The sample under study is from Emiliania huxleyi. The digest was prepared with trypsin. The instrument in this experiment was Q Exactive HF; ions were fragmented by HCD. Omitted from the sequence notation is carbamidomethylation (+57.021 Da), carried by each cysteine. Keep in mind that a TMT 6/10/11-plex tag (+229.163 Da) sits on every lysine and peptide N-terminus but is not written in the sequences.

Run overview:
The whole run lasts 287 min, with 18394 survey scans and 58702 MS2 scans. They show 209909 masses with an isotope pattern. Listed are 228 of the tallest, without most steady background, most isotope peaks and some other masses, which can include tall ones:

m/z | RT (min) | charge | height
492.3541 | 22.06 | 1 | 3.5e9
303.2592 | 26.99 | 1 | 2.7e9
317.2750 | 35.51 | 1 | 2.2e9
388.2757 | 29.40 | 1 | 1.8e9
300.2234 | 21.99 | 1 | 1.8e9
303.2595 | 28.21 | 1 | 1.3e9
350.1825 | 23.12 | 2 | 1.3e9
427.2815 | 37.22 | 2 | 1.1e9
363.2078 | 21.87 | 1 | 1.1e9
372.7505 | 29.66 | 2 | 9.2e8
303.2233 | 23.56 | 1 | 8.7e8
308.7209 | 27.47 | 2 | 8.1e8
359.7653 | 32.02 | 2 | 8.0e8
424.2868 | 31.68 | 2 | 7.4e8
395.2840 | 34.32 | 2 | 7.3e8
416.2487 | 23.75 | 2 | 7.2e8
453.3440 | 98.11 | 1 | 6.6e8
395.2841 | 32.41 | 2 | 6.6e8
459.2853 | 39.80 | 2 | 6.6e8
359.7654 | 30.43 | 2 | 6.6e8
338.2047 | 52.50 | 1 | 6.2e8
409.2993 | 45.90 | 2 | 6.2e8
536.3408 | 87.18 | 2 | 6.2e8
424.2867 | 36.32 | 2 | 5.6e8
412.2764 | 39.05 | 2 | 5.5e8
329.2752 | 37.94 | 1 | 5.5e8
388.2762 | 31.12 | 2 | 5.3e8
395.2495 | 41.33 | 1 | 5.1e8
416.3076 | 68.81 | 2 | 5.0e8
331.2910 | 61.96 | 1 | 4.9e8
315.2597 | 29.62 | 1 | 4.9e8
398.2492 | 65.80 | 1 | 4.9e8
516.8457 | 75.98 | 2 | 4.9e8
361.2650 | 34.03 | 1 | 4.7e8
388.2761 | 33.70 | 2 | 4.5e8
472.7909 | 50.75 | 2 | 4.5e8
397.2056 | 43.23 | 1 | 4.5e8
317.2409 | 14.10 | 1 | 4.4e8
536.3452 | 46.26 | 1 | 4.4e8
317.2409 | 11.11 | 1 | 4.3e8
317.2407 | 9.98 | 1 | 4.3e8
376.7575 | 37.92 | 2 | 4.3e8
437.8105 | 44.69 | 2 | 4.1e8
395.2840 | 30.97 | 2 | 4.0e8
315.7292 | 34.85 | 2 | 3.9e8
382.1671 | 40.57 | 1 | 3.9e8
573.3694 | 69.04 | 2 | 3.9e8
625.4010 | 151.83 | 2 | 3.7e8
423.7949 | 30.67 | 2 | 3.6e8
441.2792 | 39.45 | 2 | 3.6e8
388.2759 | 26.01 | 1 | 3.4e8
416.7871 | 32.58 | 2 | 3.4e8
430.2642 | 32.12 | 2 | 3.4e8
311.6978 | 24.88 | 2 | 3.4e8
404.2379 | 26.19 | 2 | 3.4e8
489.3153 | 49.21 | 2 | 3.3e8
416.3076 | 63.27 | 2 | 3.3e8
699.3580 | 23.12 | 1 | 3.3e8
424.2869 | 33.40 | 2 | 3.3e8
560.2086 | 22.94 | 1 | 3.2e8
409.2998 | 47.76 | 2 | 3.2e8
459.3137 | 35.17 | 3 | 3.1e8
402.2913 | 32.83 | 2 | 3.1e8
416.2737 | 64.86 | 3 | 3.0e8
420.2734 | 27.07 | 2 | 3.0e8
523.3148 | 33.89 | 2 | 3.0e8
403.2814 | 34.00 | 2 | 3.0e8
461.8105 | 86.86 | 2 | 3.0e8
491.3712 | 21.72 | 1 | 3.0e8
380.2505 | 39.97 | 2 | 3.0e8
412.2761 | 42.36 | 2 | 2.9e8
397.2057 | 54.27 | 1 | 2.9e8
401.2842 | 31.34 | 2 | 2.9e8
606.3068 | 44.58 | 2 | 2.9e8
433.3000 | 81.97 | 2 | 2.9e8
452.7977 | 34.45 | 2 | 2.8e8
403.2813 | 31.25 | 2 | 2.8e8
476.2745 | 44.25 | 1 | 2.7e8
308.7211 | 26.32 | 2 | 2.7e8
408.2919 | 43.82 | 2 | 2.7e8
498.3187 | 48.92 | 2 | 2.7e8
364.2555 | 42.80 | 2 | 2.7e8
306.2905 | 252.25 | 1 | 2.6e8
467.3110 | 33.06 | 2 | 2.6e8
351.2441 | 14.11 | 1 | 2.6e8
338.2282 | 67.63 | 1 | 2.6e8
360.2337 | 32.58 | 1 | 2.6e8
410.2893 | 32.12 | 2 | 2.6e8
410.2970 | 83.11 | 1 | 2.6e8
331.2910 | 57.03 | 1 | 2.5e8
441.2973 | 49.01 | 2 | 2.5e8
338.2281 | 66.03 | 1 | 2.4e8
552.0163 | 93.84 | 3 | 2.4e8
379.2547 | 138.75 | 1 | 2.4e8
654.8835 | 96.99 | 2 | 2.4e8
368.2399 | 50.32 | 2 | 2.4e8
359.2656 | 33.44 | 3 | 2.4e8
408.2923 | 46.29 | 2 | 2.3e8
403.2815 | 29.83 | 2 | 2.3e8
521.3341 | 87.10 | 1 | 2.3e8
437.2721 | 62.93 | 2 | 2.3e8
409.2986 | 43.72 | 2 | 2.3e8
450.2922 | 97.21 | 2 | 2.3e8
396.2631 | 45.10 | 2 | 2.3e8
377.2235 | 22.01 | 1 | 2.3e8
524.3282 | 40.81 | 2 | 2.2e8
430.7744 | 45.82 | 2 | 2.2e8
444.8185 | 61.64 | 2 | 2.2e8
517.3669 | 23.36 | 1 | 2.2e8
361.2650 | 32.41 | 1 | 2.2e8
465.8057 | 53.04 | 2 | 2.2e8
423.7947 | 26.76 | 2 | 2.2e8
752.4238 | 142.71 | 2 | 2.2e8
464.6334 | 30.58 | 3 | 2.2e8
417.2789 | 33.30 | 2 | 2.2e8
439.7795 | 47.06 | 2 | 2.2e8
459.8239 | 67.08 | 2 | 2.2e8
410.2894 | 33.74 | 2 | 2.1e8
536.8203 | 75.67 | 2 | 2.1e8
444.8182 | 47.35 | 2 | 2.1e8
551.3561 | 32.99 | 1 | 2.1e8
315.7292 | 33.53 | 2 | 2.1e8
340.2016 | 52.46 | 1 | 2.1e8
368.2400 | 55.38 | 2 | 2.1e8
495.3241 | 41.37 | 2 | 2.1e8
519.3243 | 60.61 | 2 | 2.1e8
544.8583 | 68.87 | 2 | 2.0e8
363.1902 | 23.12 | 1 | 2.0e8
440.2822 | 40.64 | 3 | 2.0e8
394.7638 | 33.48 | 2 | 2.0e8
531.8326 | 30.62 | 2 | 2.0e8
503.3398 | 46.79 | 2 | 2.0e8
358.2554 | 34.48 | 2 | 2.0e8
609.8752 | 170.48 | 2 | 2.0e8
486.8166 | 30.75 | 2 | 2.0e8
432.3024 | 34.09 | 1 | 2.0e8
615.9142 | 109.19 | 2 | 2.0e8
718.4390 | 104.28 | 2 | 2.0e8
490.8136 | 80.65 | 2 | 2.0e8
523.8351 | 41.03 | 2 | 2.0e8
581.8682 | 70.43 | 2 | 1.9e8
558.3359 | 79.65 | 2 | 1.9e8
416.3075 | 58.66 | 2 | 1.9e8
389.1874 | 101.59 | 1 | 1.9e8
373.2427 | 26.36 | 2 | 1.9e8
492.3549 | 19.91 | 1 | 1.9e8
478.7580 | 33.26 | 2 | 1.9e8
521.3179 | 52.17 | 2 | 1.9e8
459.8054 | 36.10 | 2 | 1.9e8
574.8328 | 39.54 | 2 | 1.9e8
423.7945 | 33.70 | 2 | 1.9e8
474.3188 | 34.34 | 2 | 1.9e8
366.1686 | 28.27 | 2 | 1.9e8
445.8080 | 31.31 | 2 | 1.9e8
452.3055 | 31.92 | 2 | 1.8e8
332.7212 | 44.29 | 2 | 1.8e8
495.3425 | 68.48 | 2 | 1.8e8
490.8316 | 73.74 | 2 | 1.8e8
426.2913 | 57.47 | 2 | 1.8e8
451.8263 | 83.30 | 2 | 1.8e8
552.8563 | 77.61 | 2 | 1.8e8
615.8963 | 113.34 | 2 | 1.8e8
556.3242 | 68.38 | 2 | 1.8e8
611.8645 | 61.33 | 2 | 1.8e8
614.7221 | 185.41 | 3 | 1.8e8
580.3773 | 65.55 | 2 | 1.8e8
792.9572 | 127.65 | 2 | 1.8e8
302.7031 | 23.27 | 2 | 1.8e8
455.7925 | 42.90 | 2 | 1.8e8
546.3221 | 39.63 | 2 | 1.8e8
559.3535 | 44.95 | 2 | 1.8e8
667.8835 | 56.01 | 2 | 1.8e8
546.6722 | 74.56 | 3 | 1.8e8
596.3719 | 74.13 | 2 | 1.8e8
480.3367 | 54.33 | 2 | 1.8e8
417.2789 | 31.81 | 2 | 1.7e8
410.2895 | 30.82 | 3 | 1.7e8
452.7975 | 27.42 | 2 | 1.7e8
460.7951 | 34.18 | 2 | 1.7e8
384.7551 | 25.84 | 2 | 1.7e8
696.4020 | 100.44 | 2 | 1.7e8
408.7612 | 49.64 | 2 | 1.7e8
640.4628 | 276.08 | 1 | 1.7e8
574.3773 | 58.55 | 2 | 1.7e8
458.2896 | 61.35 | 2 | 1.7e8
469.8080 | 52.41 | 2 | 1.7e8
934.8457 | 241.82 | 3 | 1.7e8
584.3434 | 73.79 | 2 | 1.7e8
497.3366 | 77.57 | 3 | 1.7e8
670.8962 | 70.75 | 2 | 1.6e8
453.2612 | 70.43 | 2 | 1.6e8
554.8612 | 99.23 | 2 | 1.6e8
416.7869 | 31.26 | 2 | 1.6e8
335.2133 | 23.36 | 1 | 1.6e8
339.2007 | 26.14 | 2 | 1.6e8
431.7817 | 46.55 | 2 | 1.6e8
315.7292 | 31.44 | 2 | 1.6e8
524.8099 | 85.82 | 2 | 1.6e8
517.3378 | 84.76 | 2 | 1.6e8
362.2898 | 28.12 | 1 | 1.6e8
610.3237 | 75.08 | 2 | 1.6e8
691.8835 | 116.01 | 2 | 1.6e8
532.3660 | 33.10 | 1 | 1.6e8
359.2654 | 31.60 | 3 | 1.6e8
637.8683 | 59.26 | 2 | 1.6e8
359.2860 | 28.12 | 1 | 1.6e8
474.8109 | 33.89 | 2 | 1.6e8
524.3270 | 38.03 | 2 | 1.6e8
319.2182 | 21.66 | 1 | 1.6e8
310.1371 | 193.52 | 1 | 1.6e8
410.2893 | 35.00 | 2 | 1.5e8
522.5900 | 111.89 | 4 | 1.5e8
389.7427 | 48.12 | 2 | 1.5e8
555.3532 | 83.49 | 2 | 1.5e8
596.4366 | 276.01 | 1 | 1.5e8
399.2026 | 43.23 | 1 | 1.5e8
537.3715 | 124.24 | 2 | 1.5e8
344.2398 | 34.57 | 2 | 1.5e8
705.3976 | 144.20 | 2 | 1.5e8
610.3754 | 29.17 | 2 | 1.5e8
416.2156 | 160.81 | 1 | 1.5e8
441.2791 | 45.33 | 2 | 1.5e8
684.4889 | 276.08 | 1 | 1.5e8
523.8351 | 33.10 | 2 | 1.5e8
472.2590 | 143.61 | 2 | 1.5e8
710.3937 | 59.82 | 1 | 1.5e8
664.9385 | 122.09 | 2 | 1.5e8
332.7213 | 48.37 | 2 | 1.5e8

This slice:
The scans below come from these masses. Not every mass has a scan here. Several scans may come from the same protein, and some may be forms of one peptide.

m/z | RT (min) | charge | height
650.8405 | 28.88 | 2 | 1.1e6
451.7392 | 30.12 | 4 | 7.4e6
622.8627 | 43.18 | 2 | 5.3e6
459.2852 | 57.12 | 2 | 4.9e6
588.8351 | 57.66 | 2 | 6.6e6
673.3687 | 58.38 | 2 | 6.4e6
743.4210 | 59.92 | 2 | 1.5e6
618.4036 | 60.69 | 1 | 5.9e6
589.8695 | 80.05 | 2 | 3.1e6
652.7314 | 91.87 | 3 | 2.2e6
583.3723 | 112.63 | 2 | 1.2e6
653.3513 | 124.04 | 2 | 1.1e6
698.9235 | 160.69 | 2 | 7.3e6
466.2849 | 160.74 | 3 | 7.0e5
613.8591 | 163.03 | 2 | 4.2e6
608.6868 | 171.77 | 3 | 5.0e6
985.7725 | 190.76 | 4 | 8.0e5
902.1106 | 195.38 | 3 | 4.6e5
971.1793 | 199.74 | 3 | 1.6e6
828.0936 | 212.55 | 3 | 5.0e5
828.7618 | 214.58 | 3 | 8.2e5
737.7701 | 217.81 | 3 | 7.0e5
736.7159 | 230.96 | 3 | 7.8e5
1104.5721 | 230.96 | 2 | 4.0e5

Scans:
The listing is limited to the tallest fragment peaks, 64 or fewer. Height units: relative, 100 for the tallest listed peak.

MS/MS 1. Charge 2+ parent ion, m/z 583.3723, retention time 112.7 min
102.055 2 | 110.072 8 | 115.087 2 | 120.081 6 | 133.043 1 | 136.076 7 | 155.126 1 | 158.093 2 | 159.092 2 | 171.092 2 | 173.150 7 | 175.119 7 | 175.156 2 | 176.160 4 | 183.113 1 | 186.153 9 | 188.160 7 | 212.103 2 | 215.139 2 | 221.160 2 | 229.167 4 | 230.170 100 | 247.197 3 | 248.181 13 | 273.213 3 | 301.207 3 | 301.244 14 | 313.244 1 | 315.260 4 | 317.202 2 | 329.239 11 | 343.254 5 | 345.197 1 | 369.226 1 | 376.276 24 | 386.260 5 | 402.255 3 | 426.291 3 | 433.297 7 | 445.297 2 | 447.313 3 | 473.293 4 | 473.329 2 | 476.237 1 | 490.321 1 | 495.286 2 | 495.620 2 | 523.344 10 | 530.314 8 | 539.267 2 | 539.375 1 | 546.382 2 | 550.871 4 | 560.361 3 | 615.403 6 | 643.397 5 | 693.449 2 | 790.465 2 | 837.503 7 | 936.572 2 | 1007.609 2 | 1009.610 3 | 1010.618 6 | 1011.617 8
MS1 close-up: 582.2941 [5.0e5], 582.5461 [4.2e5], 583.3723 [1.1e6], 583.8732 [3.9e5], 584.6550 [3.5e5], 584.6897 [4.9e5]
Possible peptides:
1) VGSGIFK	0.98
Source protein: pyridoxal 5'-phosphate synthase (glutamine hydrolyzing) (EHUX00137_LOCUS7966, A0A7S3RTV4)
Identified fragments: 230.170 = tag ion, 376.276 = y1, 301.244 = a1, 329.239 = b1, 523.344 = y2, 530.314 = b4, 837.503 = y6, 120.081 = F immonium, 615.403 = a5, 643.397 = b5, 386.260 = b2, 473.293 = b3, 445.297 = a3, 790.465 = b6, 693.449 = y4

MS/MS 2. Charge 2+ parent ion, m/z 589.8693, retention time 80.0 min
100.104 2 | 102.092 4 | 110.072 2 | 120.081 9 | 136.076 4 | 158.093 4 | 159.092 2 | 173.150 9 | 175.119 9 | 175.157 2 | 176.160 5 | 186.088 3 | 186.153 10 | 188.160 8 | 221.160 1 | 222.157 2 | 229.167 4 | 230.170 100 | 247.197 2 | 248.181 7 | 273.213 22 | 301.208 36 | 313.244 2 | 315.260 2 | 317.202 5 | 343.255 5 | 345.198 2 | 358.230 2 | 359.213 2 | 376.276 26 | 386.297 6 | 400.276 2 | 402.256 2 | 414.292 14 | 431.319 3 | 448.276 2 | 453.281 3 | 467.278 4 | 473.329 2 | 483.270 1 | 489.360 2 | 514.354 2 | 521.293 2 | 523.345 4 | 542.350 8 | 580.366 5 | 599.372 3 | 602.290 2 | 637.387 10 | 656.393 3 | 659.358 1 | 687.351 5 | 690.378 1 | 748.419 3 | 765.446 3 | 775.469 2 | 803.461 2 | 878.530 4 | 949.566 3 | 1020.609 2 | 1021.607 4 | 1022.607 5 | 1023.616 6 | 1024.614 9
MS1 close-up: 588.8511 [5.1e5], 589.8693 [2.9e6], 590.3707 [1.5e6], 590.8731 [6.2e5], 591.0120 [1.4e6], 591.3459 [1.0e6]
Possible peptides:
1) ALQGGFK	0.99
Source protein: pyridoxal 5'-phosphate synthase (glutamine hydrolyzing) (EHUX00137_LOCUS7966, A0A7S3RTV4)
Identified fragments: 230.170 = tag ion, 301.208 = b1, 376.276 = y1, 273.213 = a1, 414.292 = b2, 637.387 = y4, 120.081 = F immonium, 542.350 = b3, 386.297 = a2, 580.366 = y3, 878.530 = y6, 523.345 = y2, 656.393 = b5, 599.372 = b4, 748.419 = y5-NH3, 765.446 = y5, 775.469 = a6, 514.354 = a3, 803.461 = b6

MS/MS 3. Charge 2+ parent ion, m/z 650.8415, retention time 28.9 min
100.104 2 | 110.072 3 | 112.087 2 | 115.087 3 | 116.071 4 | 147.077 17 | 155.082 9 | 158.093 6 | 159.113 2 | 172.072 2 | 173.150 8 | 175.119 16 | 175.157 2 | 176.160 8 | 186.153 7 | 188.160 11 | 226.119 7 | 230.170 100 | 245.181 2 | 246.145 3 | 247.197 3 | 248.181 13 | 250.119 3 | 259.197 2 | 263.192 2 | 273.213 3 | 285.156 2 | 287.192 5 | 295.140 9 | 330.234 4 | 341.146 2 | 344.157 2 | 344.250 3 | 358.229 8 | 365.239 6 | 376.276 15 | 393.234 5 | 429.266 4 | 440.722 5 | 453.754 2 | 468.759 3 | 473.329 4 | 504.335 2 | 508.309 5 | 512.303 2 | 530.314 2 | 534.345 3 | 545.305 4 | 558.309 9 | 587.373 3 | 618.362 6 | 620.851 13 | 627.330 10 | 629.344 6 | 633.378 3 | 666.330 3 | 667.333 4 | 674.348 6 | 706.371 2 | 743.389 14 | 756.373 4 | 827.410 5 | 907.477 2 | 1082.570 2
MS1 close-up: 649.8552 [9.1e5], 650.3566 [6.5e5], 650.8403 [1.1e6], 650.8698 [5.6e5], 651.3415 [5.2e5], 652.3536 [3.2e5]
Possible peptides:
1) GPQDEAIGER	0.85
Source protein: N-acetyltransferase domain-containing protein (EMIHUDRAFT_110031, R1DPU3)
Identified fragments: 230.170 = tag ion, 175.119 = y1, 627.330 = b4, 158.093 = y1-NH3, 674.348 = y6, 827.410 = b6, 287.192 = b1, 545.305 = y5, 756.373 = b5, 259.197 = a1, 344.157 = y3-NH3, 112.087 = R-NH3 immonium, 512.303 = b3

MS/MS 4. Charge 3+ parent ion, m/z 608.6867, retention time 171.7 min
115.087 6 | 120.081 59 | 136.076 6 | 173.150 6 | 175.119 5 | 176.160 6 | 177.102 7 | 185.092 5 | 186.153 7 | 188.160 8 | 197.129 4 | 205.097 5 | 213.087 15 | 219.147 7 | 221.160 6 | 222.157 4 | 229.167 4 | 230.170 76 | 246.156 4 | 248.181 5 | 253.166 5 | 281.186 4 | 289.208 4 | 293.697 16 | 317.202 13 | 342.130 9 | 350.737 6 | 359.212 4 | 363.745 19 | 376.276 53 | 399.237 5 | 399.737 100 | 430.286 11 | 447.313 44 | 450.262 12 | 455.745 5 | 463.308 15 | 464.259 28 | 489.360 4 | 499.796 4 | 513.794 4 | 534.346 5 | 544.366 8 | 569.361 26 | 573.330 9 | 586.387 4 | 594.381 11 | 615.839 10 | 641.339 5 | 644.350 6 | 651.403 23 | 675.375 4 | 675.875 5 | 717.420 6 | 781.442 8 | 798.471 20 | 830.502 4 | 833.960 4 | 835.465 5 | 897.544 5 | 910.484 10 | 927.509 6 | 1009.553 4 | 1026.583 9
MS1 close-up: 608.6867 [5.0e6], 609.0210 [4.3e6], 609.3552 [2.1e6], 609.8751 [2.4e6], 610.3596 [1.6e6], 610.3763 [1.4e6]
Possible peptides:
1) SLRPDEVFGFAK	0.99
Source protein: pyridoxal 5'-phosphate synthase (glutamine hydrolyzing) (EHUX00137_LOCUS7966, A0A7S3RTV4)
Identified fragments: 399.737 = b5^2, 230.170 = tag ion, 120.081 = F immonium, 376.276 = y1, 447.313 = y2, 464.259 = b6^2, 569.361 = b3-NH3, 651.403 = y4, 798.471 = b5, 293.697 = b3^2, 213.087 = internal-PD, 317.202 = b1, 430.286 = b2, 594.381 = y3, 910.484 = b6-NH3, 615.839 = b9^2, 342.130 = internal-PDE, 1026.583 = b7, 781.442 = b5-NH3, 177.102 = internal-FG-CO, 927.509 = b6, 205.097 = internal-FG, 185.092 = internal-PD-CO, 455.745 = b6-NH3^2, 897.544 = y6, 513.794 = b7^2, 1009.553 = b7-NH3, 586.387 = b3, 289.208 = a1

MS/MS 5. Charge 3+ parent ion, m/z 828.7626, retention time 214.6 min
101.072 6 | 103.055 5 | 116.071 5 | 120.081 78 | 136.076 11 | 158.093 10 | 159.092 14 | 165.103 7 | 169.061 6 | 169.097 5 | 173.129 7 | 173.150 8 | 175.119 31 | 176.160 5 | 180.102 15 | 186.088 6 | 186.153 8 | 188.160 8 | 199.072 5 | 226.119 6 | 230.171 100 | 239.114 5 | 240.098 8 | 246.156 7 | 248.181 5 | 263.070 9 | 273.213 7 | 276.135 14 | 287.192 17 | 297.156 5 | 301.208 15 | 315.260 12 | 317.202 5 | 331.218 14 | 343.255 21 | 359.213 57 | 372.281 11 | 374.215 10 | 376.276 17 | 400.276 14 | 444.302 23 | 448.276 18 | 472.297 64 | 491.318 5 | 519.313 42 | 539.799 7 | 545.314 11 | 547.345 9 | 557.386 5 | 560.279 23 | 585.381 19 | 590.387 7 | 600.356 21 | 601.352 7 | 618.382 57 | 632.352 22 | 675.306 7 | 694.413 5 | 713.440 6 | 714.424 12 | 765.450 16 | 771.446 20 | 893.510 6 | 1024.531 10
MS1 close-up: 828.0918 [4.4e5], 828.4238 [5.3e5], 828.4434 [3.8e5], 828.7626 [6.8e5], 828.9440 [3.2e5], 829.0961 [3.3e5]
Possible peptides:
1) AFAVFQQGGVIM[Oxidation]DVVDGEQAR selected as M+2	0.99
Source protein: pyridoxal 5'-phosphate synthase (glutamine hydrolyzing) (EHUX00137_LOCUS7966, A0A7S3RTV4)
Identified fragments: 230.171 = tag ion, 120.081 = F immonium, 618.382 = b4, 519.313 = b3, 175.119 = y1, 560.279 = y5, 448.276 = b2, 765.450 = b5, 301.208 = b1, 158.093 = y1-NH3, 374.215 = y3, 675.306 = y6, 246.156 = y2, 273.213 = a1, 590.387 = a4, 101.072 = Q immonium, 893.510 = b6, 491.318 = a3

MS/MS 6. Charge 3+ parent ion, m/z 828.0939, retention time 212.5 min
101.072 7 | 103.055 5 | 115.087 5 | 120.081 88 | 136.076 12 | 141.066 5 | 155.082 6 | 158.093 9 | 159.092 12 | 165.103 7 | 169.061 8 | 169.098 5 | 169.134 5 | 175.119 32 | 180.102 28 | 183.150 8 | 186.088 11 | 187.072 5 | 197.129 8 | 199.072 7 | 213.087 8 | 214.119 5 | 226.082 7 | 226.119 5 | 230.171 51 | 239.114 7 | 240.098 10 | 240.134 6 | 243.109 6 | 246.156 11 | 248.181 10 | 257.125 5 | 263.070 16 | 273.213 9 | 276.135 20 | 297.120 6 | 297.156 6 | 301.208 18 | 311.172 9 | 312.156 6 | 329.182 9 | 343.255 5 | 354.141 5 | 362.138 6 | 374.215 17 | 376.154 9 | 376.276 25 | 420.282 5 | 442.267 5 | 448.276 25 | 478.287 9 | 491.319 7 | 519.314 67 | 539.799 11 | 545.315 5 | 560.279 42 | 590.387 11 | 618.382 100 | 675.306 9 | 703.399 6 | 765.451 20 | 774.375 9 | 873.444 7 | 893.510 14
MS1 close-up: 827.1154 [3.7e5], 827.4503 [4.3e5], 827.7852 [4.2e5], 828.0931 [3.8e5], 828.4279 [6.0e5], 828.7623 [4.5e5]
Possible peptides:
1) AFAVFQQGGVIM[Oxidation]DVVDGEQAR	0.99
Source protein: pyridoxal 5'-phosphate synthase (glutamine hydrolyzing) (EHUX00137_LOCUS7966, A0A7S3RTV4)
Identified fragments: 618.382 = b4, 120.081 = F immonium, 519.314 = b3, 230.171 = tag ion, 560.279 = y5, 175.119 = y1, 448.276 = b2, 276.135 = internal-FQ, 765.451 = b5, 301.208 = b1, 374.215 = y3, 263.070 = internal-M[Oxidation]D, 893.510 = b6, 590.387 = a4, 186.088 = internal-QG, 246.156 = y2, 376.154 = internal-IM[Oxidation]D, 675.306 = y6, 158.093 = y1-NH3, 774.375 = y7, 273.213 = a1, 169.061 = internal-GE-H2O, 491.319 = a3, 101.072 = Q immonium, 873.444 = y8, 362.138 = internal-M[Oxidation]DV, 243.109 = internal-QGG, 420.282 = a2, 257.125 = internal-QQ, 214.119 = internal-GGV, 187.072 = internal-GE

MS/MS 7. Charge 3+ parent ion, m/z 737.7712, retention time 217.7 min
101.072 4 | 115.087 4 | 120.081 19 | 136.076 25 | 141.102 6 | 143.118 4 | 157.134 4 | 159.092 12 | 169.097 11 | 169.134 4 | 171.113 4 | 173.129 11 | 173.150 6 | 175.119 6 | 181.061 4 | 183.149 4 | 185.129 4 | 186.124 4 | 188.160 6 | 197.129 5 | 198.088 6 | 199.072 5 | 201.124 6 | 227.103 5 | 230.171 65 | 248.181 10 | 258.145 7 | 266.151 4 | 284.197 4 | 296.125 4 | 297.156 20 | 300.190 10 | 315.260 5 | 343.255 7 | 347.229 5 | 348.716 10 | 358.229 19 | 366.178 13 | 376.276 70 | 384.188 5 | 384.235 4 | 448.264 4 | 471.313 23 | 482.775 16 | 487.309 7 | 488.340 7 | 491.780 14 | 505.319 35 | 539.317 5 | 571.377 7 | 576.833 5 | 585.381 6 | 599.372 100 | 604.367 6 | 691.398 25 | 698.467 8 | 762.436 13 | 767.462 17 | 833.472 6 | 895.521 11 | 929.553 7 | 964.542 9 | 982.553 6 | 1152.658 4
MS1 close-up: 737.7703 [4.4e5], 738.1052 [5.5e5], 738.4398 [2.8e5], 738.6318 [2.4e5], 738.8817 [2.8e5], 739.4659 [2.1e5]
Possible peptides:
1) QLQPAQSIGLLAAWEK	0.99
Source protein: N-acetyltransferase domain-containing protein (EMIHUDRAFT_110031, R1DPU3)
Identified fragments: 599.372 = b3, 376.276 = y1, 230.171 = tag ion, 505.319 = y2, 691.398 = y3, 471.313 = b2, 297.156 = internal-QPA, 358.229 = b1, 767.462 = b5, 762.436 = y4, 159.092 = W immonium, 169.097 = internal-PA, 173.129 = internal-SI-CO, 895.521 = b6, 964.542 = b7-H2O, 571.377 = a3, 487.309 = y2-H2O, 258.145 = internal-SIG, 982.553 = b7, 201.124 = internal-SI, 833.472 = y5, 141.102 = internal-PA-CO, 384.188 = internal-PAQS, 171.113 = internal-IG, 185.129 = internal-LA, 1152.658 = b9, 143.118 = internal-IG-CO, 101.072 = Q immonium, 157.134 = internal-LA-CO, 284.197 = internal-IGL

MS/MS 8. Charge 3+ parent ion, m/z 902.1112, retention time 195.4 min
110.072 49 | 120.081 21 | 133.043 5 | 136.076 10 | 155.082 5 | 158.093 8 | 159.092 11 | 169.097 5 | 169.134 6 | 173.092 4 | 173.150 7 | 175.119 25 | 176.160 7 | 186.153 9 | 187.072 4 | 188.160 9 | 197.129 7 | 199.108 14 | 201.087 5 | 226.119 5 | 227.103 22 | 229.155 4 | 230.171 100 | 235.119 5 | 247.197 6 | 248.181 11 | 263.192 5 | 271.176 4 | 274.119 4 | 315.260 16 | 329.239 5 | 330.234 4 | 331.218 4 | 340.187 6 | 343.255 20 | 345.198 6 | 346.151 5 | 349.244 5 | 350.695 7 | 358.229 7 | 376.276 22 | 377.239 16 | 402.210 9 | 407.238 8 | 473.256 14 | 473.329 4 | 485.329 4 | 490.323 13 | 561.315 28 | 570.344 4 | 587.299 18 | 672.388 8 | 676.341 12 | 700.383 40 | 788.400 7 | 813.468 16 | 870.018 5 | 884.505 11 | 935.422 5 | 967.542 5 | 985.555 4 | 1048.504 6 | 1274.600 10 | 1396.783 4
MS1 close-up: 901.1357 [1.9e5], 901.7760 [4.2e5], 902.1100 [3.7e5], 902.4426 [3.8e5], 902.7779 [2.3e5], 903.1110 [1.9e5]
Possible peptides:
1) QDNLLATCFHPEISGDDSWLR selected as M+1	0.99
Source protein: pyridoxal 5'-phosphate synthase (glutamine hydrolyzing) (EHUX00137_LOCUS7966, A0A7S3RTV4)
Identified fragments: 230.171 = tag ion, 110.072 = H immonium, 700.383 = b4, 561.315 = y4, 175.119 = y1, 227.103 = internal-PE, 120.081 = F immonium, 587.299 = b3, 813.468 = b5, 473.256 = b2, 199.108 = internal-PE-CO, 676.341 = y5, 159.092 = W immonium, 884.505 = b6, 1274.600 = y11, 158.093 = y1-NH3, 672.388 = a4, 358.229 = b1, 340.187 = internal-PEI, 1048.504 = y9, 133.043 = C(cam) immonium, 155.082 = internal-AT-H2O, 235.119 = internal-HP, 967.542 = b7-H2O, 935.422 = y8, 985.555 = b7, 271.176 = y2-NH3, 173.092 = internal-AT, 330.234 = a1, 274.119 = internal-SW

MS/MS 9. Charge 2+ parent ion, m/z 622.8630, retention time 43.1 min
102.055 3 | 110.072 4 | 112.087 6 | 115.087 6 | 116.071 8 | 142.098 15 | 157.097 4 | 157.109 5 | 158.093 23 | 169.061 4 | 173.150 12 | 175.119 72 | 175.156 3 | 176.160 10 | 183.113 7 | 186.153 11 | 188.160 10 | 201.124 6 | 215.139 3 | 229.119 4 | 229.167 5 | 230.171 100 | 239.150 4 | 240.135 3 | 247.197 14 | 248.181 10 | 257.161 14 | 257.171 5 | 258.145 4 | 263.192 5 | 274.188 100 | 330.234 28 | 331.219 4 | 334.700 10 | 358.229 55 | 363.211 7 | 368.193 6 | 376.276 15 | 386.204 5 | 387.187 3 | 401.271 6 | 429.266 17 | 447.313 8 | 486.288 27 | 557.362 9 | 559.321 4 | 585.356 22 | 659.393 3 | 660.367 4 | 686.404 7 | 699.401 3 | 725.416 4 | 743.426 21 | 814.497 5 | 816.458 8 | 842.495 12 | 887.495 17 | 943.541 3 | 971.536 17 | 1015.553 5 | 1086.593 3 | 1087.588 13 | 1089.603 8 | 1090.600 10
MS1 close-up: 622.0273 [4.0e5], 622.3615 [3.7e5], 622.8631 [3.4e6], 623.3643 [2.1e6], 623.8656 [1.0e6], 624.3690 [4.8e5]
Possible peptides:
1) QAGVTGVEVR	0.99
Source protein: pyridoxal 5'-phosphate synthase (glutamine hydrolyzing) (EHUX00137_LOCUS7966, A0A7S3RTV4)
Identified fragments: 274.188 = y2, 230.171 = tag ion, 175.119 = y1, 358.229 = b1, 330.234 = a1, 486.288 = b3, 158.093 = y1-NH3, 585.356 = b4, 743.426 = b6, 971.536 = b8, 429.266 = b2, 887.495 = y9, 257.161 = y2-NH3, 842.495 = b7, 557.362 = a4, 816.458 = y8, 183.113 = internal-VT-H2O, 686.404 = b5, 401.271 = a2, 112.087 = R-NH3 immonium, 201.124 = internal-VT, 386.204 = y3-NH3, 814.497 = a7, 157.109 = y1-H2O, 660.367 = y6, 725.416 = b6-H2O, 559.321 = y5, 157.097 = internal-GV, 258.145 = internal-GVT, 229.119 = internal-VE, 387.187 = internal-TGVE, 240.135 = internal-GVT-H2O, 943.541 = a8, 102.055 = E immonium

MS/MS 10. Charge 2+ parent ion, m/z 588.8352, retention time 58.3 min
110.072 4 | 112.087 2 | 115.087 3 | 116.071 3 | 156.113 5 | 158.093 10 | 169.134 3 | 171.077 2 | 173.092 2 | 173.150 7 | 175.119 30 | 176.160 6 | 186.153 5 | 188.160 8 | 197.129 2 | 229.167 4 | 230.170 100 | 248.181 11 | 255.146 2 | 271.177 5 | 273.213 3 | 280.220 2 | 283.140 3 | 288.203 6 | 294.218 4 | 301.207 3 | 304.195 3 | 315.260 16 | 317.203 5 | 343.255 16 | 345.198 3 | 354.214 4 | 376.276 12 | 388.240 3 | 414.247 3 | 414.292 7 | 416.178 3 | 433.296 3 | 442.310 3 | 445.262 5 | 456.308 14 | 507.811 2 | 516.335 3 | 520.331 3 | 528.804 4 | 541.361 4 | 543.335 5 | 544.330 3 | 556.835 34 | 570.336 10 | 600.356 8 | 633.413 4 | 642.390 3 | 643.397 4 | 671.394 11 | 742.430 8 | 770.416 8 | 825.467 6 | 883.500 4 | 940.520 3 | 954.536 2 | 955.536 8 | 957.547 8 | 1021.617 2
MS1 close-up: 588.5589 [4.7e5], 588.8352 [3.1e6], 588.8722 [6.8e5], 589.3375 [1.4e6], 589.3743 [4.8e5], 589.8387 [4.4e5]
Possible peptides:
1) IAEGAAM[Oxidation]IR	0.99
Source protein: pyridoxal 5'-phosphate synthase (glutamine hydrolyzing) (EHUX00137_LOCUS7966, A0A7S3RTV4)
Identified fragments: 230.170 = tag ion, 556.835 = precursor-CH4SO^2, 175.119 = y1, 315.260 = a1, 343.255 = b1, 671.394 = b5, 158.093 = y1-NH3, 570.336 = y6-CH4SO, 600.356 = b4, 742.430 = b6, 770.416 = y8-CH4SO, 414.292 = b2, 825.467 = b7-CH4SO, 288.203 = y2, 543.335 = b3, 271.177 = y2-NH3, 643.397 = a5, 112.087 = R-NH3 immonium

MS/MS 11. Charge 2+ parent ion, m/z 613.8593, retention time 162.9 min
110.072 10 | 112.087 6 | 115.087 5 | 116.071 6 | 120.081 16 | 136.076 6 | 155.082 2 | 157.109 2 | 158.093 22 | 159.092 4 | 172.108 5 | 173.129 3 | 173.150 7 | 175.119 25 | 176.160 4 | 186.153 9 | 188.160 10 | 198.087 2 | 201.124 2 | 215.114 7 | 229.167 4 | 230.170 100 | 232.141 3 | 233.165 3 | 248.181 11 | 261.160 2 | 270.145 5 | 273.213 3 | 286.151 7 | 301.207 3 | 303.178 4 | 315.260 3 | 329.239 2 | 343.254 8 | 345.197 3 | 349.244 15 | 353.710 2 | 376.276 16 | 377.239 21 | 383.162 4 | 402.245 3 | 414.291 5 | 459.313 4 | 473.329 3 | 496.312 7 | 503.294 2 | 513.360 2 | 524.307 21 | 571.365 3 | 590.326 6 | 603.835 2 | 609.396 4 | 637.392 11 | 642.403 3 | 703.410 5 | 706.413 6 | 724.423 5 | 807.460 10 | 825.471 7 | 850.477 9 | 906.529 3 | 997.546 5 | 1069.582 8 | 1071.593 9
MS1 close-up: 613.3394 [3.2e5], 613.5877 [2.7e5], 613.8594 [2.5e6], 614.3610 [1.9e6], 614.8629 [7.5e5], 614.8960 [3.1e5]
Possible peptides:
1) FFLSTVAGR	0.99
Source protein: pyridoxal 5'-phosphate synthase (glutamine hydrolyzing) (EHUX00137_LOCUS7966, A0A7S3RTV4)
Identified fragments: 230.170 = tag ion, 175.119 = y1, 158.093 = y1-NH3, 377.239 = b1, 524.307 = b2, 120.081 = F immonium, 349.244 = a1, 637.392 = b3, 807.460 = b5-H2O, 850.477 = y8, 286.151 = y3-NH3, 215.114 = y2-NH3, 825.471 = b5, 496.312 = a2, 706.413 = b4-H2O, 590.326 = y6, 112.087 = R-NH3 immonium, 724.423 = b4, 703.410 = y7, 609.396 = a3, 303.178 = y3, 232.141 = y2, 906.529 = b6-H2O, 402.245 = y4, 233.165 = internal-FL-CO, 173.129 = internal-LS-CO, 201.124 = internal-LS, 503.294 = y5, 157.109 = y1-H2O, 261.160 = internal-FL

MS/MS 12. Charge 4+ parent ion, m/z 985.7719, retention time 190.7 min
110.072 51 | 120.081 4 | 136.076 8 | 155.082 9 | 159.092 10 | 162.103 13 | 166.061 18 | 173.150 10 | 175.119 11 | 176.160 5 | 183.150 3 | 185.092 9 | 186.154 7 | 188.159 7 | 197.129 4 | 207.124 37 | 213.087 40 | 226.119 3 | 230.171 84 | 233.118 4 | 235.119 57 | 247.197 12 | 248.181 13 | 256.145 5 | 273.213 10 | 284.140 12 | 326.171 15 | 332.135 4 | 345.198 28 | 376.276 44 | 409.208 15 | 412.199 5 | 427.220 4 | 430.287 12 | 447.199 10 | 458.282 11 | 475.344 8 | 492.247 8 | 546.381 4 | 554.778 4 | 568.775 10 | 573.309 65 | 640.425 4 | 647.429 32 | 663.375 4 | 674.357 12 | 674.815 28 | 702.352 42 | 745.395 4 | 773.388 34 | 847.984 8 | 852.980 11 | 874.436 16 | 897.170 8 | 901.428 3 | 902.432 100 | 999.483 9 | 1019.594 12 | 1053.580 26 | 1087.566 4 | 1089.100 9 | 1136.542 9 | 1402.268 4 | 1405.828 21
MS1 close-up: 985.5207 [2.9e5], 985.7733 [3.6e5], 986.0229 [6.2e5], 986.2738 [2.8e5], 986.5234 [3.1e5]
Possible peptides:
1) DLDEAEPHPDLTTVAPWQPLPRPDSAVDTAVK selected as M+1	0.99
Source protein: pyridoxal 5'-phosphate synthase (glutamine hydrolyzing) (EHUX00137_LOCUS7966, A0A7S3RTV4)
Identified fragments: 902.432 = b6, 230.171 = tag ion, 573.309 = b3, 235.119 = internal-PH, 110.072 = H immonium, 376.276 = y1, 702.352 = b4, 213.087 = internal-PD, 207.124 = internal-PH-CO, 773.388 = b5, 647.429 = y4, 345.198 = b1, 674.815 = b10^2, 1053.580 = y17^2, 874.436 = a6, 326.171 = internal-PDL, 674.357 = a4, 430.287 = a2, 1019.594 = y8, 284.140 = internal-PW, 458.282 = b2, 568.775 = b8^2, 447.199 = internal-PHPD, 159.092 = W immonium, 1136.542 = b8, 999.483 = b7, 1089.100 = y18^2, 185.092 = internal-PD-CO, 847.984 = y14^2, 475.344 = y2, 412.199 = internal-PWQ, 256.145 = internal-PW-CO, 427.220 = internal-PDLT, 745.395 = a5, 1402.268 = y24^2, 546.381 = y3, 226.119 = internal-QP

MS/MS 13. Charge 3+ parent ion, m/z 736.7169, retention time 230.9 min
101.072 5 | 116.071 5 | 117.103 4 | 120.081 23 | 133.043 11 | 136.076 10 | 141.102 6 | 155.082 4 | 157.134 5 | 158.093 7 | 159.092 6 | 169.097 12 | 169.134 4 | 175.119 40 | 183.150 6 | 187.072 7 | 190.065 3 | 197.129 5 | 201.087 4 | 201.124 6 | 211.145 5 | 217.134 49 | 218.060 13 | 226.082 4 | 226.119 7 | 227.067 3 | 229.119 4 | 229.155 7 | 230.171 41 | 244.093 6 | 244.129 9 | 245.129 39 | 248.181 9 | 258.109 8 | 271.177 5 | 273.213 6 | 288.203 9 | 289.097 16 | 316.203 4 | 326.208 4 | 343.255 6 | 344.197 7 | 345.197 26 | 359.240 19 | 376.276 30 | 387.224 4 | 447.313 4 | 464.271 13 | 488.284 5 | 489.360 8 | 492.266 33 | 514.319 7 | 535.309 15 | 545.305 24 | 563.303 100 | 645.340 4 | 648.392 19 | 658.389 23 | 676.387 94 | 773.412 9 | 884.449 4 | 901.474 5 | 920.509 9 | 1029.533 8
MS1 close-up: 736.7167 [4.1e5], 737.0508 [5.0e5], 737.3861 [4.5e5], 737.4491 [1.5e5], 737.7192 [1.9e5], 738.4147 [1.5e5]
Possible peptides:
1) DFAIPFVCGAQDLGEALR	0.99
Source protein: pyridoxal 5'-phosphate synthase (glutamine hydrolyzing) (EHUX00137_LOCUS7966, A0A7S3RTV4)
Identified fragments: 563.303 = b3, 676.387 = b4, 217.134 = internal-PF-CO, 230.171 = tag ion, 175.119 = y1, 245.129 = internal-PF, 492.266 = b2, 345.197 = b1, 545.305 = y5, 658.389 = y6, 120.081 = F immonium, 648.392 = a4, 359.240 = y3, 289.097 = internal-CGA, 535.309 = a3, 464.271 = a2, 218.060 = internal-CG, 133.043 = C(cam) immonium, 288.203 = y2, 920.509 = b6, 773.412 = y7, 258.109 = internal-GEA, 1029.533 = y10, 187.072 = internal-GE, 158.093 = y1-NH3, 344.197 = internal-PFV, 244.093 = internal-QD, 183.150 = internal-IP-CO, 201.124 = internal-DL-CO, 488.284 = y4, 101.072 = Q immonium, 271.177 = y2-NH3, 211.145 = internal-IP, 901.474 = y8, 884.449 = y8-NH3, 229.119 = internal-DL, 201.087 = internal-EA, 190.065 = internal-CG-CO

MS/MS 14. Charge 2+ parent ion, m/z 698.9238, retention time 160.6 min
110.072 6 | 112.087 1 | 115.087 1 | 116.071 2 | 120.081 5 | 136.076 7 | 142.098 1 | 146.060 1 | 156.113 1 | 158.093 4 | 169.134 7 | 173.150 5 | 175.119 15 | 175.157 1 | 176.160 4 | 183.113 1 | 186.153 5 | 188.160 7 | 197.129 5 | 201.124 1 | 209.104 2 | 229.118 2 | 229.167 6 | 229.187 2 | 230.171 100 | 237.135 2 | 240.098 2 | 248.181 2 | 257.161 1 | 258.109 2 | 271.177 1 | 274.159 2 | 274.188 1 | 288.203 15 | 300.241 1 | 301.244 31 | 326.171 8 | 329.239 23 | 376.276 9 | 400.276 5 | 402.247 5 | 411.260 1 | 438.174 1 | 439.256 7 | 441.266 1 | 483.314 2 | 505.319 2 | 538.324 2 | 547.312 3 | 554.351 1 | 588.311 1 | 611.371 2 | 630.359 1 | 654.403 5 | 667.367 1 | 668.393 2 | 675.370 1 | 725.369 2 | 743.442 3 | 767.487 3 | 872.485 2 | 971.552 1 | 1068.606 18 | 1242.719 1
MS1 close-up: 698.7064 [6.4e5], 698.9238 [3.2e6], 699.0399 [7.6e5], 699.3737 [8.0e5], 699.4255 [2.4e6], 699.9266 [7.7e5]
Possible peptides:
1) VPVELVEQVR	0.99
Source protein: pyridoxal 5'-phosphate synthase (glutamine hydrolyzing) (EHUX00137_LOCUS7966, A0A7S3RTV4)
Identified fragments: 230.171 = tag ion, 301.244 = a1, 329.239 = b1, 1068.606 = y9, 175.119 = y1, 326.171 = internal-PVE, 439.256 = internal-PVEL, 402.247 = y3, 654.403 = b4, 158.093 = y1-NH3, 743.442 = y6, 767.487 = b5, 872.485 = y7, 538.324 = internal-PVELV, 112.087 = R-NH3 immonium, 257.161 = y2-NH3, 630.359 = y5, 274.188 = y2, 971.552 = y8, 667.367 = internal-PVELVE

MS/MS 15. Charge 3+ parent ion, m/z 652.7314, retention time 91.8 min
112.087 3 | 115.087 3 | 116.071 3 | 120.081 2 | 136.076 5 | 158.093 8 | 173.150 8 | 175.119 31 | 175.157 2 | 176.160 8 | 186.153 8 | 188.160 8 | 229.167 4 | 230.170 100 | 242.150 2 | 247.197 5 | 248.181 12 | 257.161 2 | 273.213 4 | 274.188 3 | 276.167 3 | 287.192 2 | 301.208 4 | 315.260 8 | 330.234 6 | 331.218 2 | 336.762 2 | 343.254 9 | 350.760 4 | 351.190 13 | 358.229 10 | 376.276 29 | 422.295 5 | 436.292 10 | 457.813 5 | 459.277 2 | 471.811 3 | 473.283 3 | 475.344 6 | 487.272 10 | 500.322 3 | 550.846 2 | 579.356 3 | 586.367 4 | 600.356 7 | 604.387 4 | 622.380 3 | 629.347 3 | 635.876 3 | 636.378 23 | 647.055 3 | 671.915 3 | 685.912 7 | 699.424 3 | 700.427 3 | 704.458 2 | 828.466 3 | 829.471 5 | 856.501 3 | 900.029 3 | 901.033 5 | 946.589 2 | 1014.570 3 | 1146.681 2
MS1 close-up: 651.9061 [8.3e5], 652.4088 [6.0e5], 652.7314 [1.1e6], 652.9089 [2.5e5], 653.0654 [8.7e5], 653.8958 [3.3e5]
Possible peptides:
1) LKGNAGTGNVIQAVR	0.99
Source protein: pyridoxal 5'-phosphate synthase (glutamine hydrolyzing) (EHUX00137_LOCUS7966, A0A7S3RTV4)
Identified fragments: 230.170 = tag ion, 175.119 = y1, 636.378 = b9^2, 436.292 = b4^2, 343.254 = b1, 315.260 = a1, 158.093 = y1-NH3, 685.912 = b10^2, 586.367 = y5, 350.760 = b2^2, 471.811 = b5^2, 274.188 = y2, 1014.570 = y10, 856.501 = y8, 647.055 = precursor-NH3^3, 500.322 = b6^2, 579.356 = b8^2, 473.283 = y4, 112.087 = R-NH3 immonium, 550.846 = b7^2, 257.161 = y2-NH3

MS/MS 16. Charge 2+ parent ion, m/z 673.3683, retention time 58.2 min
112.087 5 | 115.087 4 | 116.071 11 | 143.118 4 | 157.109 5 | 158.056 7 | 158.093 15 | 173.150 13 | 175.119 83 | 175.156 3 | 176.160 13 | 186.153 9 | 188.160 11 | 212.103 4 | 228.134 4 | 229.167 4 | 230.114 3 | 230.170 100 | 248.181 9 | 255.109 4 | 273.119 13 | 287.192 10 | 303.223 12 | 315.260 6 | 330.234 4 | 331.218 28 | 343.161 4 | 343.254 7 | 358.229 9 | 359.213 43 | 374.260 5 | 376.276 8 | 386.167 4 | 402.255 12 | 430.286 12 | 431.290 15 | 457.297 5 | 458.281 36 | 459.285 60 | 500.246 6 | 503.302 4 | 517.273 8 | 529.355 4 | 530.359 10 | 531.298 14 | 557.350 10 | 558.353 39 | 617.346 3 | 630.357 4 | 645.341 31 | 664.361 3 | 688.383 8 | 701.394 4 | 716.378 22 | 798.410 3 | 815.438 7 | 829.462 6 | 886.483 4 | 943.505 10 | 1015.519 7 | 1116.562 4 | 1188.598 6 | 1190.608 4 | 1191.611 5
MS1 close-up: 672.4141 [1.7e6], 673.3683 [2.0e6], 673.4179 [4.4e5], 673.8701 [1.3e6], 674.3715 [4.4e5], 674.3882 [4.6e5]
Possible peptides:
1) TAENAIGGIDR	0.99
Source protein: pyridoxal 5'-phosphate synthase (glutamine hydrolyzing) (EHUX00137_LOCUS7966, A0A7S3RTV4)
Identified fragments: 230.170 = tag ion, 175.119 = y1, 645.341 = b4, 331.218 = b1, 716.378 = b5, 158.093 = y1-NH3, 531.298 = b3, 273.119 = y2-NH3, 402.255 = b2, 303.223 = a1, 943.505 = b8, 517.273 = y5, 688.383 = a5, 1015.519 = y10, 815.438 = y8, 829.462 = b6, 500.246 = y5-NH3, 112.087 = R-NH3 immonium, 374.260 = a2, 157.109 = y1-H2O, 503.302 = a3, 343.161 = internal-GGID, 228.134 = internal-IGG, 701.394 = y7, 630.357 = y6, 886.483 = b7, 386.167 = internal-AENA, 798.410 = y8-NH3, 664.361 = precursor-H2O^2, 617.346 = a4

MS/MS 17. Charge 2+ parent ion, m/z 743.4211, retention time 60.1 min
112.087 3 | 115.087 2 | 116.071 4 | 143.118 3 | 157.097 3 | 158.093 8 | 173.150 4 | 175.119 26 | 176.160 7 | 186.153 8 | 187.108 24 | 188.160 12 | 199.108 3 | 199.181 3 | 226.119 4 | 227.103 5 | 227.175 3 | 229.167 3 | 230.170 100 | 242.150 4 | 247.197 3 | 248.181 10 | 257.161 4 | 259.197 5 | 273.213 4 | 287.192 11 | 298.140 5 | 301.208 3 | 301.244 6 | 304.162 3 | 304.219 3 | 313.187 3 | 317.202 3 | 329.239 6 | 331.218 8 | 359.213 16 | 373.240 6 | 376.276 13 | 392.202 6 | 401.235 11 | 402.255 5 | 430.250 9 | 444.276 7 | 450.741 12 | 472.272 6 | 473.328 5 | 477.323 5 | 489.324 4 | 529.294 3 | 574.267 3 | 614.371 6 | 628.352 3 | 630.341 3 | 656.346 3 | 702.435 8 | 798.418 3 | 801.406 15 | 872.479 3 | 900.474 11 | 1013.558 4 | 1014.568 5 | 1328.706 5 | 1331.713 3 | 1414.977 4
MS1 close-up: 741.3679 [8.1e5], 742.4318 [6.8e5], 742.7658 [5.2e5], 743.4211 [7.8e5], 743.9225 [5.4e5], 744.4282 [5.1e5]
Possible peptides:
1) GNAGTGNVIQAVR	0.99
Source protein: pyridoxal 5'-phosphate synthase (glutamine hydrolyzing) (EHUX00137_LOCUS7966, A0A7S3RTV4)
Identified fragments: 230.170 = tag ion, 175.119 = y1, 801.406 = b7, 287.192 = b1, 401.235 = b2, 900.474 = b8, 158.093 = y1-NH3, 444.276 = a3, 373.240 = a2, 472.272 = b3, 259.197 = a1, 1014.568 = y10, 1013.558 = b9, 257.161 = y2-NH3, 630.341 = b5, 529.294 = b4, 872.479 = a8, 112.087 = R-NH3 immonium, 313.187 = internal-IQA

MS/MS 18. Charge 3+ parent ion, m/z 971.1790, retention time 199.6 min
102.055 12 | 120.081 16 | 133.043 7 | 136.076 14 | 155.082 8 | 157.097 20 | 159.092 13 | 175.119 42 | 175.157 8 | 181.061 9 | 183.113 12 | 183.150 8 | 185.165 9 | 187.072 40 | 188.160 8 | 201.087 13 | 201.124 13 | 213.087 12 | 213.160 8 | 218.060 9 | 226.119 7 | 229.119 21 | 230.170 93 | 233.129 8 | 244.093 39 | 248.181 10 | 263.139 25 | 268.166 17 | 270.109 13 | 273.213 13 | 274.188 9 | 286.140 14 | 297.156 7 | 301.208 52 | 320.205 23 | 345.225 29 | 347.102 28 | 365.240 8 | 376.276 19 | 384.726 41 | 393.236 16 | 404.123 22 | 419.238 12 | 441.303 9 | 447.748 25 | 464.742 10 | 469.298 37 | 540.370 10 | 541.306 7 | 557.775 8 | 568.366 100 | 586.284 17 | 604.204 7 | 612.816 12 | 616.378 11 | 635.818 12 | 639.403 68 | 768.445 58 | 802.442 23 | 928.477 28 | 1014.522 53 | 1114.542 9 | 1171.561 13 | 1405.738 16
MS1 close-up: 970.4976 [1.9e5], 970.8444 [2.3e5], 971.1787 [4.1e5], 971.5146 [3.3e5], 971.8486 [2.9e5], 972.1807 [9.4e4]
Possible peptides:
1) APAVAECGEGVEVLATLPDGETAVAVR selected as M+1	0.99
Source protein: pyridoxal 5'-phosphate synthase (glutamine hydrolyzing) (EHUX00137_LOCUS7966, A0A7S3RTV4)
Identified fragments: 568.366 = b4, 230.170 = tag ion, 639.403 = b5, 768.445 = b6, 1014.522 = y10, 301.208 = b1, 175.119 = y1, 187.072 = internal-GE, 244.093 = internal-GEG, 469.298 = b3, 345.225 = y3, 928.477 = b7, 347.102 = internal-ECG, 802.442 = y8, 404.123 = internal-CGEG, 229.119 = internal-VE, 157.097 = internal-GV, 268.166 = internal-PAV, 286.140 = internal-EGV, 201.087 = internal-AE, 201.124 = internal-VE-CO, 1171.561 = b10, 270.109 = internal-PDG, 273.213 = a1, 213.087 = internal-PD, 102.055 = E immonium, 616.378 = y6, 540.370 = a4, 185.165 = internal-VL-CO, 1114.542 = b9, 218.060 = internal-CG, 441.303 = a3, 274.188 = y2, 213.160 = internal-VL, 133.043 = C(cam) immonium

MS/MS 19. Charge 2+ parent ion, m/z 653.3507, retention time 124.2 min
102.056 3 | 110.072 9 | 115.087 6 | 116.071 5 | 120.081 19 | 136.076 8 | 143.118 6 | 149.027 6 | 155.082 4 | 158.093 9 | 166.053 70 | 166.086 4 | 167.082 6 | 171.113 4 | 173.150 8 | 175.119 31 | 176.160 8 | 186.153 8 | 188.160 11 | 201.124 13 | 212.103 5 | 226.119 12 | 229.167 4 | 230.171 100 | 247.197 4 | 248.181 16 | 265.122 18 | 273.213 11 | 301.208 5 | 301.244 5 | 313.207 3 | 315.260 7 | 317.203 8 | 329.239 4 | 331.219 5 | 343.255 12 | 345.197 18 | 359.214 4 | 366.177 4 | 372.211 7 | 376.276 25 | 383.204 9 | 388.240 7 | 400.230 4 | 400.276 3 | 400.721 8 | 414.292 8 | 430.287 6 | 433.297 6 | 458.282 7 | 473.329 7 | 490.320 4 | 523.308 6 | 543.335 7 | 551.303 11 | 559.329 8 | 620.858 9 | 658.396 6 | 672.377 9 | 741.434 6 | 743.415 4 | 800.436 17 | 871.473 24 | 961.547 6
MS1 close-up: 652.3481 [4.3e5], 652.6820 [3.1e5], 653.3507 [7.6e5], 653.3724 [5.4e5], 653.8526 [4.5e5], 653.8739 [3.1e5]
Possible peptides:
1) IAEEAGAVAVM[Oxidation]	0.99
Source protein: pyridoxal 5'-phosphate synthase (glutamine hydrolyzing) (EHUX00137_LOCUS7966, A0A7S3RTV4)
Identified fragments: 230.171 = tag ion, 166.053 = y1, 871.473 = b7, 265.122 = y2, 800.436 = b6, 201.124 = y2-CH4SO, 343.255 = b1, 672.377 = b4, 414.292 = b2, 315.260 = a1, 543.335 = b3, 743.415 = b5, 102.056 = E immonium

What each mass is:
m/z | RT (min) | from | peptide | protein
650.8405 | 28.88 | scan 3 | GPQDEAIGER | N-acetyltransferase domain-containing protein (R1DPU3)
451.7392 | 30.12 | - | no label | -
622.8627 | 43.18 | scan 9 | QAGVTGVEVR | pyridoxal 5'-phosphate synthase (glutamine hydrolyzing) (A0A7S3RTV4)
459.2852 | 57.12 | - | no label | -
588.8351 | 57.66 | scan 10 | IAEGAAM[Oxidation]IR | pyridoxal 5'-phosphate synthase (glutamine hydrolyzing) (A0A7S3RTV4)
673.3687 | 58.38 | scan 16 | TAENAIGGIDR | pyridoxal 5'-phosphate synthase (glutamine hydrolyzing) (A0A7S3RTV4)
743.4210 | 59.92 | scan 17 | GNAGTGNVIQAVR | pyridoxal 5'-phosphate synthase (glutamine hydrolyzing) (A0A7S3RTV4)
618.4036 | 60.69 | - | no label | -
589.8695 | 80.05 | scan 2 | ALQGGFK | pyridoxal 5'-phosphate synthase (glutamine hydrolyzing) (A0A7S3RTV4)
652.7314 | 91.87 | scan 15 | LKGNAGTGNVIQAVR | pyridoxal 5'-phosphate synthase (glutamine hydrolyzing) (A0A7S3RTV4)
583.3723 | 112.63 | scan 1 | VGSGIFK | pyridoxal 5'-phosphate synthase (glutamine hydrolyzing) (A0A7S3RTV4)
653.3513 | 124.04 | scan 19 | IAEEAGAVAVM[Oxidation] | pyridoxal 5'-phosphate synthase (glutamine hydrolyzing) (A0A7S3RTV4)
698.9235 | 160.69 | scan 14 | VPVELVEQVR | pyridoxal 5'-phosphate synthase (glutamine hydrolyzing) (A0A7S3RTV4)
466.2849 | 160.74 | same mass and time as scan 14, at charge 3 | VPVELVEQVR | pyridoxal 5'-phosphate synthase (glutamine hydrolyzing) (A0A7S3RTV4)
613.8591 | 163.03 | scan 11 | FFLSTVAGR | pyridoxal 5'-phosphate synthase (glutamine hydrolyzing) (A0A7S3RTV4)
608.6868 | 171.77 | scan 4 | SLRPDEVFGFAK | pyridoxal 5'-phosphate synthase (glutamine hydrolyzing) (A0A7S3RTV4)
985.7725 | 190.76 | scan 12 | DLDEAEPHPDLTTVAPWQPLPRPDSAVDTAVK selected as M+1 | pyridoxal 5'-phosphate synthase (glutamine hydrolyzing) (A0A7S3RTV4)
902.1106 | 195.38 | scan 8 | QDNLLATCFHPEISGDDSWLR selected as M+1 | pyridoxal 5'-phosphate synthase (glutamine hydrolyzing) (A0A7S3RTV4)
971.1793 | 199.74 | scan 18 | APAVAECGEGVEVLATLPDGETAVAVR selected as M+1 | pyridoxal 5'-phosphate synthase (glutamine hydrolyzing) (A0A7S3RTV4)
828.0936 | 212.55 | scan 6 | AFAVFQQGGVIM[Oxidation]DVVDGEQAR | pyridoxal 5'-phosphate synthase (glutamine hydrolyzing) (A0A7S3RTV4)
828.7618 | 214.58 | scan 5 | AFAVFQQGGVIM[Oxidation]DVVDGEQAR selected as M+2 | pyridoxal 5'-phosphate synthase (glutamine hydrolyzing) (A0A7S3RTV4)
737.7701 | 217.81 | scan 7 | QLQPAQSIGLLAAWEK | N-acetyltransferase domain-containing protein (R1DPU3)
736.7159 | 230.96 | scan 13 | DFAIPFVCGAQDLGEALR | pyridoxal 5'-phosphate synthase (glutamine hydrolyzing) (A0A7S3RTV4)
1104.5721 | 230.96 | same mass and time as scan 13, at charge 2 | DFAIPFVCGAQDLGEALR | pyridoxal 5'-phosphate synthase (glutamine hydrolyzing) (A0A7S3RTV4)

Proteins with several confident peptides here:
- Scans 1, 2, 4, 5, 6, 8, 9, 10, 11, 12, 13, 14, 15, 16, 17, 18 and 19: 16 peptides of pyridoxal 5'-phosphate synthase (glutamine hydrolyzing) (EHUX00137_LOCUS7966, A0A7S3RTV4). These scans cover residues 58-64, 73-82, 191-279, 281-312, 389-406, 408-431, 445-456, 460-469, 503-509 and 571-581 of its 585 residues.
- Scans 3 and 7: 2 peptides of N-acetyltransferase domain-containing protein (EMIHUDRAFT_110031, R1DPU3). These scans cover residues 40-55 and 67-76 of its 301 residues.